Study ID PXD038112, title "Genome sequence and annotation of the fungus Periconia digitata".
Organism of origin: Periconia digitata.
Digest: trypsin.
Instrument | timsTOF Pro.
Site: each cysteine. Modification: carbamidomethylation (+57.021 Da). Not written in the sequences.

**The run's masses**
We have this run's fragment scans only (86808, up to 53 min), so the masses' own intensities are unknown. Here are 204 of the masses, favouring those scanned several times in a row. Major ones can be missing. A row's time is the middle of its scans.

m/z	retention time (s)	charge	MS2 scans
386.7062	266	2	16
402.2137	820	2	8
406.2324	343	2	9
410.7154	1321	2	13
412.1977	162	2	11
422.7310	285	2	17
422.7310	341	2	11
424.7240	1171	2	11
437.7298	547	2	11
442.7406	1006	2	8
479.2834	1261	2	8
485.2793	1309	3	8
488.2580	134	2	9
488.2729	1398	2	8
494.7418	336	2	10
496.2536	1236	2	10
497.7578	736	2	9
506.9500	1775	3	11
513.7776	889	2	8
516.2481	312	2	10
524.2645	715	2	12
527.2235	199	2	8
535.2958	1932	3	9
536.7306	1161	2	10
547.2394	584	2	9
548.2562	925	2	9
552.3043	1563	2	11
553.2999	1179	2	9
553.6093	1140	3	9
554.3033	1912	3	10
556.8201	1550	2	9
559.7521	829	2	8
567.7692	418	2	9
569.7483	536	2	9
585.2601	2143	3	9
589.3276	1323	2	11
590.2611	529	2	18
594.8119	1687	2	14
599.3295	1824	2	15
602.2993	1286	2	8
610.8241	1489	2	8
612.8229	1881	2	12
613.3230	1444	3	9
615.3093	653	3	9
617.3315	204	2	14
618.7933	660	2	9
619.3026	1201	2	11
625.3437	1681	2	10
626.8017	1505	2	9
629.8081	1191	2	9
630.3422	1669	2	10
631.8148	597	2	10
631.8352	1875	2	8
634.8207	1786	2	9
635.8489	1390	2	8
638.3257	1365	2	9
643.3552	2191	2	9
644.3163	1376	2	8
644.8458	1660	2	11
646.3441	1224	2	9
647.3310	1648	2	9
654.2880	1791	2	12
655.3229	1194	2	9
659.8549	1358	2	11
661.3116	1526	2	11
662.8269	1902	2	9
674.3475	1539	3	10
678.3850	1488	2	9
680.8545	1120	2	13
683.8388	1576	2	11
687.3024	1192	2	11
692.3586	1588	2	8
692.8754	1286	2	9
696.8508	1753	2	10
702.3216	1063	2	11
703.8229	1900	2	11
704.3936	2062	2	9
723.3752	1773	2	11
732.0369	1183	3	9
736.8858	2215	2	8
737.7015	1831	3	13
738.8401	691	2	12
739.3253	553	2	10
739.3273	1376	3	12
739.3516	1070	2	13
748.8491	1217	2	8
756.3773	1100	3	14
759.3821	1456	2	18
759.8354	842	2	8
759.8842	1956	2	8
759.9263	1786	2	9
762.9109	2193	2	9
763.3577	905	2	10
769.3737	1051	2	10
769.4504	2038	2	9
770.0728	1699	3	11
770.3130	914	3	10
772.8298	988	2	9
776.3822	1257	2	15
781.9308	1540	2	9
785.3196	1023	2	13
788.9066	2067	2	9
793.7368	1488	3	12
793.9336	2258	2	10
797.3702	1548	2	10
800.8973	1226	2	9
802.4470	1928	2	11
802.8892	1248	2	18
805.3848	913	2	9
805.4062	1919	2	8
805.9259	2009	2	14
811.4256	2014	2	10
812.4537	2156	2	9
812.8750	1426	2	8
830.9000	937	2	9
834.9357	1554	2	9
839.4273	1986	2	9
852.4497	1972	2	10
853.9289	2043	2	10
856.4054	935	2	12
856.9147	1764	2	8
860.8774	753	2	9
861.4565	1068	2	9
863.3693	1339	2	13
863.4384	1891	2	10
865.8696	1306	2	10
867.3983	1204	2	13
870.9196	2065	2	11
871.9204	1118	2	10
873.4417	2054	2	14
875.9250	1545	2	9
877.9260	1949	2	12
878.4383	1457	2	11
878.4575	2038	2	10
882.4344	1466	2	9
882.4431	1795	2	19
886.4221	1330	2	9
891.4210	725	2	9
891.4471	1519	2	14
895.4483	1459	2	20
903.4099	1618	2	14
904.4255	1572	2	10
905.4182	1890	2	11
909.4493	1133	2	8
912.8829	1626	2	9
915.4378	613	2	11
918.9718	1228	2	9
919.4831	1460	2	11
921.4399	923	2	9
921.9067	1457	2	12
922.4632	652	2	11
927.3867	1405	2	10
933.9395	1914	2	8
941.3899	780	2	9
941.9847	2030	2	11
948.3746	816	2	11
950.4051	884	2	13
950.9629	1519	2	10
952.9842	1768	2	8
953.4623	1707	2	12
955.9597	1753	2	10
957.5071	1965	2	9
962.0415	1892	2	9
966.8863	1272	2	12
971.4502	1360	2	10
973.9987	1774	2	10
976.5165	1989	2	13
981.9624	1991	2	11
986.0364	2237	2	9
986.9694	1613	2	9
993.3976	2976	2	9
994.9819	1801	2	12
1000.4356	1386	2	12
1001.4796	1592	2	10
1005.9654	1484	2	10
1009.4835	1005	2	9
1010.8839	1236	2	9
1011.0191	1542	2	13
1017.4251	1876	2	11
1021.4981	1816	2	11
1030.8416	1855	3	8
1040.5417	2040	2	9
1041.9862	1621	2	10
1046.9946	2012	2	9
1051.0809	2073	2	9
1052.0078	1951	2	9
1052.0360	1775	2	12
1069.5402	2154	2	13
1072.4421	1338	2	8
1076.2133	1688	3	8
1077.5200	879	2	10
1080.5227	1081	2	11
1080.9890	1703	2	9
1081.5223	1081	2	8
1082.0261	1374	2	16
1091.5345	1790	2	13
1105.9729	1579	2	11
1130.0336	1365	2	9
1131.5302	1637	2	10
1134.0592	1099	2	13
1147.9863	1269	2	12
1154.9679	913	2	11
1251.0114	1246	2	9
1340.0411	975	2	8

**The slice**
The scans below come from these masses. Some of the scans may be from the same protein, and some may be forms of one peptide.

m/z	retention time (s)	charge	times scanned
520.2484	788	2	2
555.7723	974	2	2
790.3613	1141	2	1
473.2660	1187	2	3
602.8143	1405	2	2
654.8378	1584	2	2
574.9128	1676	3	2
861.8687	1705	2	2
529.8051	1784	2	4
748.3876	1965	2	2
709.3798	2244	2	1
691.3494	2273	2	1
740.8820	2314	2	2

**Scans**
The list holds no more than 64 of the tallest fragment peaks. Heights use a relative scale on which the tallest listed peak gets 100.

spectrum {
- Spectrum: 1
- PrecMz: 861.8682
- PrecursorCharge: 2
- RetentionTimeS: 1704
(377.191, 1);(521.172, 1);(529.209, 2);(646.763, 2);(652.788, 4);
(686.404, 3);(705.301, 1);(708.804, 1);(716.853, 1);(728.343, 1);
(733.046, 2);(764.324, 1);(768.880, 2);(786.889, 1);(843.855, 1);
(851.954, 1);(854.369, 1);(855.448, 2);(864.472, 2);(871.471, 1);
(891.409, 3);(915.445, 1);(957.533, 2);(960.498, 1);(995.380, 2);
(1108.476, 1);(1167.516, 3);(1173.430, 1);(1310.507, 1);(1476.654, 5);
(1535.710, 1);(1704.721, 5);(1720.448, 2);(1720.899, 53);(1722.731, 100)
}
Putative peptide: GETMHFEYISDAVSH
Conf.: highly likely
Protein: Histone-lysine N-methyltransferase, H3 lysine-4 specific (PDIGIT_LOCUS15210, A0A9W4UUC8)
Interpreted peaks: b_11-H2O++ 646.763; y_11++ 652.788; y_7 728.343; y_8 891.409; b_8 995.380; b_9 1108.476; y_10 1167.516; b_11 1310.507; p 1722.731

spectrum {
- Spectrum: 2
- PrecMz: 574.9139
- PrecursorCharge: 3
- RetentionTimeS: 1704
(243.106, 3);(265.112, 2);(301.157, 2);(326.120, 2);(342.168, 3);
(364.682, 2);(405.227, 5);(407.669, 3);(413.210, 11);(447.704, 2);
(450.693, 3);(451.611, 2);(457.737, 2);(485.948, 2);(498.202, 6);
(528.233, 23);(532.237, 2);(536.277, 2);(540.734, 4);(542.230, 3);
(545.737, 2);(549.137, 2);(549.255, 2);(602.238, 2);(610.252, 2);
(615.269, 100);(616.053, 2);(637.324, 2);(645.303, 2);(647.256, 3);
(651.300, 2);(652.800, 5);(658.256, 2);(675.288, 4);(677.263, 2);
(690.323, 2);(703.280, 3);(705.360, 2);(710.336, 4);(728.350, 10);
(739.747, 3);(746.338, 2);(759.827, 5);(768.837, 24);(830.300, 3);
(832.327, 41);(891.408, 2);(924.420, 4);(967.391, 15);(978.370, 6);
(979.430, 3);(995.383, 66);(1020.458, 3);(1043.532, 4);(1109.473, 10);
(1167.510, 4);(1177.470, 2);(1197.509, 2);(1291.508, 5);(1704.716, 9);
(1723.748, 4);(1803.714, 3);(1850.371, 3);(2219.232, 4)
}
The same neutral mass as scan 1, at another charge and at about the same time. Shared peaks include scan 1's b_8, y_7, y_8, y_10 and y_11++.
Putative peptide: GETMHFEYISDAVSH
Conf.: almost certain
Protein: Histone-lysine N-methyltransferase, H3 lysine-4 specific (PDIGIT_LOCUS15210, A0A9W4UUC8)
Interpreted peaks: y_2 243.106; y_3 342.168; y_7++ 364.682; b_7-H2O++ 407.669; y_4 413.210; b_8++ 498.202; y_5 528.233; b_9-H2O++ 545.737; y_6 615.269; y_11++ 652.800; a_6 675.288; b_6 703.280; y_7-H2O 710.336; y_7 728.350; y_13-H2O++ 759.827; y_13++ 768.837; b_7 832.327; y_8 891.408; a_8 967.391; b_8 995.383; y_9 1020.458; y_10 1167.510; b_10-H2O 1177.470

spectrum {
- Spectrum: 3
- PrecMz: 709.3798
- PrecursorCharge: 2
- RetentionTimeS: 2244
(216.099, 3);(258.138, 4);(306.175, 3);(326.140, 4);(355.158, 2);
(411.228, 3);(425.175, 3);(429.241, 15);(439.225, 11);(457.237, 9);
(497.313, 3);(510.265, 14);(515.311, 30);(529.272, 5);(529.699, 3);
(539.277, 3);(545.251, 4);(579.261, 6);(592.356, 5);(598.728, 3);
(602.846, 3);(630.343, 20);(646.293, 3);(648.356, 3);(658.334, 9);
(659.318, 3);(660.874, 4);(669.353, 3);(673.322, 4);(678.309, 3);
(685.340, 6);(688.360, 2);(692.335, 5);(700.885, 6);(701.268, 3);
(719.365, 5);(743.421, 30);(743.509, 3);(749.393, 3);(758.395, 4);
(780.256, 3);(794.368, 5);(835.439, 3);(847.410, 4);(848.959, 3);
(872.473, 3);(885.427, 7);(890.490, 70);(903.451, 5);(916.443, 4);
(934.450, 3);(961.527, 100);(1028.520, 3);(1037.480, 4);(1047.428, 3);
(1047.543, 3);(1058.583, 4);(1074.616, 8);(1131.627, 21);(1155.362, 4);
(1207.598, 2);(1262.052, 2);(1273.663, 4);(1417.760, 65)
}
Putative peptide: TGGAGLAFLDPLTGK
Conf.: almost certain
Protein: FAD-binding domain-containing protein (PDIGIT_LOCUS9625, A0A9W4UK65)
Interpreted peaks: b_3 216.099; b_5-H2O 326.140; a_6 429.241; b_6-H2O 439.225; b_6 457.237; y_5-H2O 497.313; b_7-H2O 510.265; y_5 515.311; y_6 630.343; p-NH3++ 700.885; y_7 743.421; y_8-H2O 872.473; b_10-H2O 885.427; y_8 890.490; b_10 903.451; y_9 961.527; y_10 1074.616; y_11 1131.627; p 1417.760

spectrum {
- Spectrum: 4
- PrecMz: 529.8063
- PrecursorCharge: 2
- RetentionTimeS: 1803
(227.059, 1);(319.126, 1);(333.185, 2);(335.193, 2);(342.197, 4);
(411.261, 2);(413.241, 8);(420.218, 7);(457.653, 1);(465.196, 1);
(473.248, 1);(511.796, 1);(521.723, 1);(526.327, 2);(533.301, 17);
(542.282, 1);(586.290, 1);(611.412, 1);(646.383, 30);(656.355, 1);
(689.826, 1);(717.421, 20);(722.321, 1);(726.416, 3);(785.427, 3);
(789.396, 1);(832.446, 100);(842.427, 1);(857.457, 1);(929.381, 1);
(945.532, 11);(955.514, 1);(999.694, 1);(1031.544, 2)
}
Putative peptide: LIDALLSGTR
Conf.: almost certain
Protein: Histone-lysine N-methyltransferase, H3 lysine-4 specific (PDIGIT_LOCUS15210, A0A9W4UUC8)
Interpreted peaks: y_3 333.185; b_3 342.197; b_4 413.241; y_4 420.218; b_5 526.327; y_5 533.301; y_6 646.383; y_7 717.421; y_8 832.446; y_9 945.532

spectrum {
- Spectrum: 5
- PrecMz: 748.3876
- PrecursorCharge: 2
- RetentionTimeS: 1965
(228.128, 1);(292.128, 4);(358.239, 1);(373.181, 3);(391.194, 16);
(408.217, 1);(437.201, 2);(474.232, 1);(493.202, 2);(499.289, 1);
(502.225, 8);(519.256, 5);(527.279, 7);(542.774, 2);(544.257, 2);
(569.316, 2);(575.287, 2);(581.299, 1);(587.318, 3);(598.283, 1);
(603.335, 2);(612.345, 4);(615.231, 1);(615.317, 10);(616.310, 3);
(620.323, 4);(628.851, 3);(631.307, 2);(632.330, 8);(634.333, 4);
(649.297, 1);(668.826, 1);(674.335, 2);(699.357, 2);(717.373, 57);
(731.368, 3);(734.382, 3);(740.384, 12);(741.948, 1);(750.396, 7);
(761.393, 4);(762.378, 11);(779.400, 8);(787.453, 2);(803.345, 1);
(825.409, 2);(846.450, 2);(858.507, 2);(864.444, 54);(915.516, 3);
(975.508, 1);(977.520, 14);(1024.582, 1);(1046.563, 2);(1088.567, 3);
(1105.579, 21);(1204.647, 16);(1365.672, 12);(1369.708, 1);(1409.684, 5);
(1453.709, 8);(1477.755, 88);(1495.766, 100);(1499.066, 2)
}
Putative peptide: QYVQLFPTDGLSK
Conf.: almost certain
Protein: TPR-like protein (PDIGIT_LOCUS12166, A0A9W4UQ09)
Interpreted peaks: b_2 292.128; b_3-H2O 373.181; b_3 391.194; b_4-NH3 502.225; b_4 519.256; b_5-NH3 615.317; y_6 620.323; b_5 632.330; y_7-H2O 699.357; y_7 717.373; b_6-H2O 761.393; b_6-NH3 762.378; b_6 779.400; y_8 864.444; b_8 977.520; y_10-NH3 1088.567; y_10 1105.579; y_11 1204.647; p 1495.766

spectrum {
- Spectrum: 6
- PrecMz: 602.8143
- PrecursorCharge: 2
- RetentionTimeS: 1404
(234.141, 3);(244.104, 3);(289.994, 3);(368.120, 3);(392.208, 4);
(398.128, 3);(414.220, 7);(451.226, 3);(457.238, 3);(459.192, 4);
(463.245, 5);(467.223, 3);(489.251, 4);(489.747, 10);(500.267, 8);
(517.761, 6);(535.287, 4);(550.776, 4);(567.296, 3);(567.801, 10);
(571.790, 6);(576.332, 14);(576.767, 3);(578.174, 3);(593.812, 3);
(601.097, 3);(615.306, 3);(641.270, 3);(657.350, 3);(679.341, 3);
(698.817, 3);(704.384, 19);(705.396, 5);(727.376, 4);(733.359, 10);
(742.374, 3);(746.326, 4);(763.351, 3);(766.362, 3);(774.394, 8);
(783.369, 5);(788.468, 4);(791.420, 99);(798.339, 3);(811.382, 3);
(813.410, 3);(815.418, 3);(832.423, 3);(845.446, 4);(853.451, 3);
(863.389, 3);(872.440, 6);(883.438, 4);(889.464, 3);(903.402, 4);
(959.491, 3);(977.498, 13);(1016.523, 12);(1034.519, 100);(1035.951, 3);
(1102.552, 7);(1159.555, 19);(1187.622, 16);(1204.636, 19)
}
Putative peptide: AVGWSQLASASK
Conf.: almost certain
Protein: TPR-like protein (PDIGIT_LOCUS12166, A0A9W4UQ09)
Interpreted peaks: y_2 234.141; int. GW 244.104; y_4 392.208; int. GWSQ 459.192; y_5 463.245; y_9++ 489.251; y_10++ 517.761; y_11++ 567.296; y_6 576.332; p-H2O++ 593.812; y_7 704.384; b_7 742.374; y_8-NH3 774.394; y_8 791.420; b_8 813.410; b_9-NH3 883.438; y_9-H2O 959.491; y_9 977.498; y_10-H2O 1016.523; y_10 1034.519

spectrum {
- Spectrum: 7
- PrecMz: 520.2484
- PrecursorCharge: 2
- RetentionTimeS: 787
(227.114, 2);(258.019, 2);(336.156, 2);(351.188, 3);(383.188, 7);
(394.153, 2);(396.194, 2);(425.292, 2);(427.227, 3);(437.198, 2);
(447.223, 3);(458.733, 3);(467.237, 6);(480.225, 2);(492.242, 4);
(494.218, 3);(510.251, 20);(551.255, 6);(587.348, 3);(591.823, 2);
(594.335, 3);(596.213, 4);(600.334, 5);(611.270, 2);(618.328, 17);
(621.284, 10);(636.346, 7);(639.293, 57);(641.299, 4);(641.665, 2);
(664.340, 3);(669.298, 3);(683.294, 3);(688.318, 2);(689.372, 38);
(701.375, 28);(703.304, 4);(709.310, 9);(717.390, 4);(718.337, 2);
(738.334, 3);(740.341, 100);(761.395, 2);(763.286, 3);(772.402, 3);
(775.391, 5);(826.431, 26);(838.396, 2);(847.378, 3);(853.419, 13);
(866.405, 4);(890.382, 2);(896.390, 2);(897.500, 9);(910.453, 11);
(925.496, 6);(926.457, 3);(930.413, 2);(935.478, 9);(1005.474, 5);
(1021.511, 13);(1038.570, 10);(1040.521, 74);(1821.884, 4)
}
Putative peptide: EGITEAYEK
Conf.: almost certain
Protein: FAD-binding domain-containing protein (PDIGIT_LOCUS9625, A0A9W4UK65)
Interpreted peaks: b_4-H2O 383.188; y_8-NH3++ 447.223; y_4-H2O 492.242; y_4 510.251; y_5-H2O 621.284; y_5 639.293; y_6 740.341; y_7 853.419; y_8 910.453

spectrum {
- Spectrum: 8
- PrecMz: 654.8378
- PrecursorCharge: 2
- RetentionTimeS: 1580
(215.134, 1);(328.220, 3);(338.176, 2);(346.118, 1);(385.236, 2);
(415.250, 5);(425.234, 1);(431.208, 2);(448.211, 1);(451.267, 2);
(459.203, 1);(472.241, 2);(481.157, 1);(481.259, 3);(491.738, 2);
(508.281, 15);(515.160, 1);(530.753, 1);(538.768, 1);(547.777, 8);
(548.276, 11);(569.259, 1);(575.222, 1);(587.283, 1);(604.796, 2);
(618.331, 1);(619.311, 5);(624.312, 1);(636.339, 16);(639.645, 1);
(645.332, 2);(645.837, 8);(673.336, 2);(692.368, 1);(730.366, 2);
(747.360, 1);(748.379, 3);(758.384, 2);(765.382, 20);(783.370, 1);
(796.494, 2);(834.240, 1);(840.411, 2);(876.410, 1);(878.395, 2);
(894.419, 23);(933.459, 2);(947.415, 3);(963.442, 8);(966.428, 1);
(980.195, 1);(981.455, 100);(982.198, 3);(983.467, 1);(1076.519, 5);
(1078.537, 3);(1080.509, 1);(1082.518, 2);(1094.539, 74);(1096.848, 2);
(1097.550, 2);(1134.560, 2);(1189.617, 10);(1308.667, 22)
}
Putative peptide: TLLSEEQGLYR
Conf.: almost certain
Protein: Histone-lysine N-methyltransferase, H3 lysine-4 specific (PDIGIT_LOCUS15210, A0A9W4UUC8)
Interpreted peaks: b_2 215.134; b_3 328.220; y_2 338.176; b_4 415.250; y_3 451.267; int. LSEE 459.203; y_4 508.281; y_9-H2O++ 538.768; y_9++ 547.777; y_5-NH3 619.311; y_5 636.339; p-H2O++ 645.837; b_6 673.336; y_6-H2O 747.360; y_6 765.382; b_7-H2O 783.370; b_8-H2O 840.411; y_7-H2O 876.410; y_7 894.419; y_8-H2O 963.442; y_8 981.455; y_9-H2O 1076.519; y_9 1094.539; b_10 1134.560; y_10-H2O 1189.617; p 1308.667

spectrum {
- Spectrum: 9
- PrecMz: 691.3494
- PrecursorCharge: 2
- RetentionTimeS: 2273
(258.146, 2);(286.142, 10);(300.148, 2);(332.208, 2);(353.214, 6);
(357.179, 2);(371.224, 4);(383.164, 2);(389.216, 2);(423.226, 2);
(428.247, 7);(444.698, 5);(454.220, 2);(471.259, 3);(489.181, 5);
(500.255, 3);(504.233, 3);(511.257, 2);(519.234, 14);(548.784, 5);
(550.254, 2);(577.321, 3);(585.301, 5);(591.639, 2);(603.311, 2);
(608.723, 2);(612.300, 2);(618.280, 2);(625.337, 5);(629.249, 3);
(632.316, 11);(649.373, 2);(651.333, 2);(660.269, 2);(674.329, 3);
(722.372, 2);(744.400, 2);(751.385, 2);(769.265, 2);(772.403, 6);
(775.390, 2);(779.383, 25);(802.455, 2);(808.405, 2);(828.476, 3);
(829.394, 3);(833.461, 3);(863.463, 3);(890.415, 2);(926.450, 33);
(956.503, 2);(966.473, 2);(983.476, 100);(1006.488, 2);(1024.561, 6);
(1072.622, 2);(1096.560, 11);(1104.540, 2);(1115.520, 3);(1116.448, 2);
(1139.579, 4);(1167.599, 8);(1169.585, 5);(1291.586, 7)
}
Putative peptide: VDAIGFFLGGEEK
Conf.: almost certain
Protein: TPR-like protein (PDIGIT_LOCUS12166, A0A9W4UQ09)
Interpreted peaks: a_3 258.146; b_3 286.142; int. AIGF 389.216; y_5 519.234; y_10++ 548.784; b_6-H2O 585.301; b_6 603.311; y_6 632.316; y_7 779.383; b_8 863.463; y_8 926.450; y_9 983.476; y_10 1096.560; y_11 1167.599

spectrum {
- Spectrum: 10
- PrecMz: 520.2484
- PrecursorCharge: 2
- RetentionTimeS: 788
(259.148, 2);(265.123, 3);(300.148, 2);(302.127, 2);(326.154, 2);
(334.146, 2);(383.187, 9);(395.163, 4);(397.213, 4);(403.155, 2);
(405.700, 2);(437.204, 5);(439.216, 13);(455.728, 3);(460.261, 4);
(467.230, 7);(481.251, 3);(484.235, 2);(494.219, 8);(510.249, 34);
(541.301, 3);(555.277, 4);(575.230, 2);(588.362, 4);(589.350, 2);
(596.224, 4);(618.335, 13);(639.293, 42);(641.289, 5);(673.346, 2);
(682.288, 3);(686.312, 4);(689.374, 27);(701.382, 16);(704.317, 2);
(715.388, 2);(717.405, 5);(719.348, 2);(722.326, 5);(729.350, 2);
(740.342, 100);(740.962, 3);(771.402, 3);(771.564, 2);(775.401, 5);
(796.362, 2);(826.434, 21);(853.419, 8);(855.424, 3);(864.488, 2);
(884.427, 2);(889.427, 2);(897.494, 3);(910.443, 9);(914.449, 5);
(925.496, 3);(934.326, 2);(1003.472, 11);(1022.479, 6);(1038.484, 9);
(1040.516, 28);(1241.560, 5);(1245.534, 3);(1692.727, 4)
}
Same precursor as scan 7 and at about the same time. Shared peaks include that scan's y_4, y_5, y_6, y_7 and y_8.
Putative peptide: EGITEAYEK
Conf.: almost certain
Protein: FAD-binding domain-containing protein (PDIGIT_LOCUS9625, A0A9W4UK65)
Interpreted peaks: b_3 300.148; b_4-H2O 383.187; y_3 439.216; y_8++ 455.728; y_4 510.249; y_5 639.293; y_6-H2O 722.326; y_6 740.342; y_7 853.419; y_8 910.443

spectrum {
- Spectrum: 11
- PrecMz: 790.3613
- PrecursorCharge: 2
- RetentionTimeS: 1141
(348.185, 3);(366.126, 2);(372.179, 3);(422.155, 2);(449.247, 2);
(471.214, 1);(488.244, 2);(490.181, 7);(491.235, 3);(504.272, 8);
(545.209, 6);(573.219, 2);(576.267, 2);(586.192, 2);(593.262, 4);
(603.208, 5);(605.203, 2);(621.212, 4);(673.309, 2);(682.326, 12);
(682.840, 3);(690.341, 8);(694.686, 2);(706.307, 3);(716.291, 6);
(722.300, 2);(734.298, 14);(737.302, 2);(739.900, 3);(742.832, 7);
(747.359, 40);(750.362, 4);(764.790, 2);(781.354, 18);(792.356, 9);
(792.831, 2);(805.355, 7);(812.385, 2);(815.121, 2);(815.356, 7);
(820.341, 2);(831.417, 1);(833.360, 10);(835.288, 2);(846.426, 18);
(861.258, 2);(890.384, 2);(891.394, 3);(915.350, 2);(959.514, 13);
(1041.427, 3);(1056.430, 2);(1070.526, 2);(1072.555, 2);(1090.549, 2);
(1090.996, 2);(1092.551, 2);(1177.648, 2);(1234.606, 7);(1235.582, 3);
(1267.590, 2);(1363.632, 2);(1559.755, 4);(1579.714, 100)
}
Putative peptide: SEEGSMLVGGEGVNSK
Conf.: almost certain
Protein: FAD-binding domain-containing protein (PDIGIT_LOCUS9625, A0A9W4UK65)
Interpreted peaks: y_3 348.185; b_5 490.181; y_5 504.272; b_6-H2O 603.208; b_6 621.212; y_7-NH3 673.309; y_14++ 682.326; y_7 690.341; a_7 706.307; b_7-H2O 716.291; b_7 734.298; y_8 747.359; p-H2O++ 781.354; b_8-H2O 815.356; b_8 833.360; y_9 846.426; b_9 890.384; y_10 959.514; y_11-H2O 1072.555; y_11 1090.549; y_13 1234.606; y_14 1363.632; p 1579.714

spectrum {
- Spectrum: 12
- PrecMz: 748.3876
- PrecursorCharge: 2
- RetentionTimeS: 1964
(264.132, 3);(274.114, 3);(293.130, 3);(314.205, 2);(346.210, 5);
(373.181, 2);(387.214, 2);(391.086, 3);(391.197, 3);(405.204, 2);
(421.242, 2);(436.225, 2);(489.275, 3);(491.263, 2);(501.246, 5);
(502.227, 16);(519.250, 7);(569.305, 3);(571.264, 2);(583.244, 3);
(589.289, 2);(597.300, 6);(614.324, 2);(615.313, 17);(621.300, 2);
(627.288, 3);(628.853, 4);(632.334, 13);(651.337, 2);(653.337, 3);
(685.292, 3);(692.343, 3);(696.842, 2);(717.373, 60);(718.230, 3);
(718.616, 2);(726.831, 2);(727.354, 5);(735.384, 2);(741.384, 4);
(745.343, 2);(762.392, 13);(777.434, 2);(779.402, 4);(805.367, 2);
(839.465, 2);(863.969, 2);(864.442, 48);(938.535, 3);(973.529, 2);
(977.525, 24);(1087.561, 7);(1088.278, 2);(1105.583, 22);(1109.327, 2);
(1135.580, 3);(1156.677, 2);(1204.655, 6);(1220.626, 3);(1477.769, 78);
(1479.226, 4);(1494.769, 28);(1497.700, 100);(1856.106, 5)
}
The same precursor as scan 5 and at about the same time. The peaks in common include that scan's b_4, b_5, b_6, b_8, y_7, y_8, y_10 and y_11.
Putative peptide: QYVQLFPTDGLSK
Conf.: almost certain
Protein: TPR-like protein (PDIGIT_LOCUS12166, A0A9W4UQ09)
Interpreted peaks: a_2 264.132; b_2-H2O 274.114; b_3-H2O 373.181; b_3 391.197; y_9++ 489.275; b_4-H2O 501.246; b_4-NH3 502.227; b_4 519.250; b_5-H2O 614.324; b_5-NH3 615.313; b_5 632.334; y_7 717.373; b_6-NH3 762.392; b_6 779.402; y_8 864.442; b_8 977.525; y_10-H2O 1087.561; y_10 1105.583; y_11 1204.655

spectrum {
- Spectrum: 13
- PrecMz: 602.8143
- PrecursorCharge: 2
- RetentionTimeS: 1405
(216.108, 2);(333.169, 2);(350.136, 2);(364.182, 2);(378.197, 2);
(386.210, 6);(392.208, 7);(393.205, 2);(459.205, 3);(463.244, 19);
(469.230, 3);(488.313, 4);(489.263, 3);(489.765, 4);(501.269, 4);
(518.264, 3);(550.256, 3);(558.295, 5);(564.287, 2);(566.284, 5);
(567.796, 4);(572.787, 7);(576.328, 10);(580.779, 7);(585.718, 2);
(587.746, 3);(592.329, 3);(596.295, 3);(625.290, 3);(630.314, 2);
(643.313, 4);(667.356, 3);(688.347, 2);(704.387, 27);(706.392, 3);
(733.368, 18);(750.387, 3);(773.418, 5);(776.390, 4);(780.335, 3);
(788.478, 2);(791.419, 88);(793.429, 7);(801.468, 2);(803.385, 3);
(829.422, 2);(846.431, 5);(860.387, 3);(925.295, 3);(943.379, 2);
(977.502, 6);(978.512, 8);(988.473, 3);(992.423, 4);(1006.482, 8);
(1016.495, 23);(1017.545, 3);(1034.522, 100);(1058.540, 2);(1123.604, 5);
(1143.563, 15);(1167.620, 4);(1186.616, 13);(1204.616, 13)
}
The same precursor as scan 6 and at about the same time. Recurring here: scan 6's y_4, y_5, y_6, y_7, y_8, y_9, y_9++ and y_10.
Putative peptide: AVGWSQLASASK
Conf.: almost certain
Protein: TPR-like protein (PDIGIT_LOCUS12166, A0A9W4UQ09)
Interpreted peaks: y_4 392.208; y_5 463.244; y_9++ 489.263; y_11-H2O++ 558.295; y_6 576.328; y_7 704.387; y_8-H2O 773.418; y_8 791.419; y_9 977.502; y_10-H2O 1016.495; y_10 1034.522; b_11 1058.540; p 1204.616

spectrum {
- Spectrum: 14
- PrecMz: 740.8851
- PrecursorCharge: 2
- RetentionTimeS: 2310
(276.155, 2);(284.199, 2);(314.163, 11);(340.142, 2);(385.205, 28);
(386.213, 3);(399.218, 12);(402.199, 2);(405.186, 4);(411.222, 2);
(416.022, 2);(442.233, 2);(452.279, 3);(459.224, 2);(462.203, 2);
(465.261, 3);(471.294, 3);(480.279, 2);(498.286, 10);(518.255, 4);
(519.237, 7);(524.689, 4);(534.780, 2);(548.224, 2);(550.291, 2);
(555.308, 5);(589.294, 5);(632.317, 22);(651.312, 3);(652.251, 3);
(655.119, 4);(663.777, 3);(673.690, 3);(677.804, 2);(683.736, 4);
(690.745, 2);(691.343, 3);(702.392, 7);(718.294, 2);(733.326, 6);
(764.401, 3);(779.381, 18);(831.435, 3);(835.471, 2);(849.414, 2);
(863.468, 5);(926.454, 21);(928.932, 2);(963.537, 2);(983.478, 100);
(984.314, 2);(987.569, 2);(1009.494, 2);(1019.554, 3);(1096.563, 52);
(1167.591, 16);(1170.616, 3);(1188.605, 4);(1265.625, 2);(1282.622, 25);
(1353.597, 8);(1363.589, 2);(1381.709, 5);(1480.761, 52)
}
Compared with scan 9, this peptide measures about 99.07 Da heavier. Recurring here: scan 9's y_5, y_6, y_7, y_8, y_9, y_10 and y_11. Shifted by that mass: scan 9's b_3 to 385.205 (b_4 here), b_6 to 702.392 (b_7 here).
Putative peptide: VVDAIGFFLGGEEK
Conf.: almost certain
Protein: TPR-like protein (PDIGIT_LOCUS12166, A0A9W4UQ09)
Interpreted peaks: y_2 276.155; b_3 314.163; b_4 385.205; int. VDAI 399.218; b_5-H2O 480.279; b_5 498.286; y_5 519.237; b_6 555.308; y_6 632.317; y_13++ 691.343; b_7 702.392; y_7 779.381; b_8-H2O 831.435; y_8 926.454; y_9 983.478; b_10 1019.554; y_10 1096.563; y_11 1167.591; y_12-NH3 1265.625; y_12 1282.622; y_13 1381.709; p 1480.761

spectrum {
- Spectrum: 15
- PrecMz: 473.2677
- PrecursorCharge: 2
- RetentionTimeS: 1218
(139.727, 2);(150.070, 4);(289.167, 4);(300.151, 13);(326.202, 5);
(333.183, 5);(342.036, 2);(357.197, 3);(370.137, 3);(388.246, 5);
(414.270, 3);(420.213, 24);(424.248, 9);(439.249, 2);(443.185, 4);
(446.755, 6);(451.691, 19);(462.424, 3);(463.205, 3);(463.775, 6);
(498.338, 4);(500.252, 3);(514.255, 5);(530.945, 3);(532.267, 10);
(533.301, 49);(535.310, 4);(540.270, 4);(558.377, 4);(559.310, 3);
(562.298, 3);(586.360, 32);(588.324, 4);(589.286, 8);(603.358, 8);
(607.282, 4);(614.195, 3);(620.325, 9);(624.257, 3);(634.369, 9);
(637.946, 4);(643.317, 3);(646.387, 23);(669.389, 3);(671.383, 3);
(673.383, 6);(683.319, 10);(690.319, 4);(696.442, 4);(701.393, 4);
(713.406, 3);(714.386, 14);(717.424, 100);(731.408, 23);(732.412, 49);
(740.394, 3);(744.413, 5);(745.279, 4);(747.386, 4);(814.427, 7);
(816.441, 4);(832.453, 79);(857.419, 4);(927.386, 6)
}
Relative to scan 4, the neutral mass is about 113.08 Da lighter. The peaks in common include that scan's y_3, y_4, y_5, y_6, y_7 and y_8.
Putative peptide: IDALLSGTR
Conf.: almost certain
Protein: Histone-lysine N-methyltransferase, H3 lysine-4 specific (PDIGIT_LOCUS15210, A0A9W4UUC8)
Interpreted peaks: b_3 300.151; y_3 333.183; y_4 420.213; y_5 533.301; y_6 646.387; y_7 717.424; y_8-H2O 814.427; y_8 832.453

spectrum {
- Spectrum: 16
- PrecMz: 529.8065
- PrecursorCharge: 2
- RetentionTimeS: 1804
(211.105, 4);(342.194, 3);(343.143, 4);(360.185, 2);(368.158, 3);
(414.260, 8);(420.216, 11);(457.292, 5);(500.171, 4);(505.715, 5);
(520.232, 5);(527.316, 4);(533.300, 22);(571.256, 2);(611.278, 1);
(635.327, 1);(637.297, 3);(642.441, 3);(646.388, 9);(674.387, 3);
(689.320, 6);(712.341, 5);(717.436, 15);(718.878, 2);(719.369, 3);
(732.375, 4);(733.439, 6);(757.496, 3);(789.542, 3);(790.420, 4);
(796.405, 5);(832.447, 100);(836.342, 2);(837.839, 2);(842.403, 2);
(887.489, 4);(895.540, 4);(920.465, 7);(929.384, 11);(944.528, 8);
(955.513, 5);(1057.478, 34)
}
Same precursor as scan 4 and at about the same time. Recurring here: scan 4's b_3, y_4, y_5, y_6, y_7 and y_8.
Putative peptide: LIDALLSGTR
Conf.: almost certain
Protein: Histone-lysine N-methyltransferase, H3 lysine-4 specific (PDIGIT_LOCUS15210, A0A9W4UUC8)
Interpreted peaks: b_3 342.194; y_4 420.216; y_5 533.300; y_6 646.388; y_7 717.436; y_8 832.447

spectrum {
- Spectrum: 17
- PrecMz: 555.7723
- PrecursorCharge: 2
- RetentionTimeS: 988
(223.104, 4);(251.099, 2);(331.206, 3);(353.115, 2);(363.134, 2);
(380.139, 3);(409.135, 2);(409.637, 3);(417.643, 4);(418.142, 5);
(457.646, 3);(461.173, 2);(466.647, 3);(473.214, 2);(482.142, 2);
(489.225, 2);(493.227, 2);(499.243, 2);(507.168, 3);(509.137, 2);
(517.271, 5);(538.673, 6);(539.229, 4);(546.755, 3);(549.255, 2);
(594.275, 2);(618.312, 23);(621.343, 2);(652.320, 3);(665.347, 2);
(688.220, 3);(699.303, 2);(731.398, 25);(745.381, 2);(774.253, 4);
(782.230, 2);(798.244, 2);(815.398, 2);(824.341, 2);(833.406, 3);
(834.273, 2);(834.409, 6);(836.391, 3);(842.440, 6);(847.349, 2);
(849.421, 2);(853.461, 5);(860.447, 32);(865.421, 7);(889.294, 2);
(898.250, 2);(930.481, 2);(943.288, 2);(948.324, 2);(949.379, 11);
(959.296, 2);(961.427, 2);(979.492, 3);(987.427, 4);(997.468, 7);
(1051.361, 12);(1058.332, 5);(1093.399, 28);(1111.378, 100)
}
Putative peptide: SYELTGEGVR
Conf.: almost certain
Protein: FAD-binding domain-containing protein (PDIGIT_LOCUS9625, A0A9W4UK65)
Interpreted peaks: a_2 223.104; b_2 251.099; y_3 331.206; b_3 380.139; b_4 493.227; y_5 517.271; p-H2O++ 546.755; b_5 594.275; y_6 618.312; y_7 731.398; y_8-H2O 842.440; y_8 860.447

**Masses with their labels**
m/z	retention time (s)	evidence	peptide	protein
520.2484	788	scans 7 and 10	EGITEAYEK	FAD-binding domain-containing protein (A0A9W4UK65)
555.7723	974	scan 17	SYELTGEGVR	FAD-binding domain-containing protein (A0A9W4UK65)
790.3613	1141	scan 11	SEEGSMLVGGEGVNSK	FAD-binding domain-containing protein (A0A9W4UK65)
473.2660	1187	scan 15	IDALLSGTR	Histone-lysine N-methyltransferase, H3 lysine-4 specific (A0A9W4UUC8)
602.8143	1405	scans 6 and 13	AVGWSQLASASK	TPR-like protein (A0A9W4UQ09)
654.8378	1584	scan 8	TLLSEEQGLYR	Histone-lysine N-methyltransferase, H3 lysine-4 specific (A0A9W4UUC8)
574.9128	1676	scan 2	GETMHFEYISDAVSH	Histone-lysine N-methyltransferase, H3 lysine-4 specific (A0A9W4UUC8)
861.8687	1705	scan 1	GETMHFEYISDAVSH	Histone-lysine N-methyltransferase, H3 lysine-4 specific (A0A9W4UUC8)
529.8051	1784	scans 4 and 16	LIDALLSGTR	Histone-lysine N-methyltransferase, H3 lysine-4 specific (A0A9W4UUC8)
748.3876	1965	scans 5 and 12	QYVQLFPTDGLSK	TPR-like protein (A0A9W4UQ09)
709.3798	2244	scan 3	TGGAGLAFLDPLTGK	FAD-binding domain-containing protein (A0A9W4UK65)
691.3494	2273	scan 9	VDAIGFFLGGEEK	TPR-like protein (A0A9W4UQ09)
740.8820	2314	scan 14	VVDAIGFFLGGEEK	TPR-like protein (A0A9W4UQ09)

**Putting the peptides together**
- Scans 1, 2, 4, 8, 15 and 16: 4 peptides of Histone-lysine N-methyltransferase, H3 lysine-4 specific (PDIGIT_LOCUS15210, A0A9W4UUC8). These scans cover residues 31-40, 126-140 and 159-169 of its 1592 residues.
- Scans 3, 7, 10, 11 and 17: 4 peptides of FAD-binding domain-containing protein (PDIGIT_LOCUS9625, A0A9W4UK65). These scans cover residues 75-89, 139-148, 157-172 and 354-362 of its 395 residues.
- Scans 5, 6, 9, 12, 13 and 14: 4 peptides of TPR-like protein (PDIGIT_LOCUS12166, A0A9W4UQ09). These scans cover residues 21-33, 1037-1050 and 1066-1077 of its 1142 residues.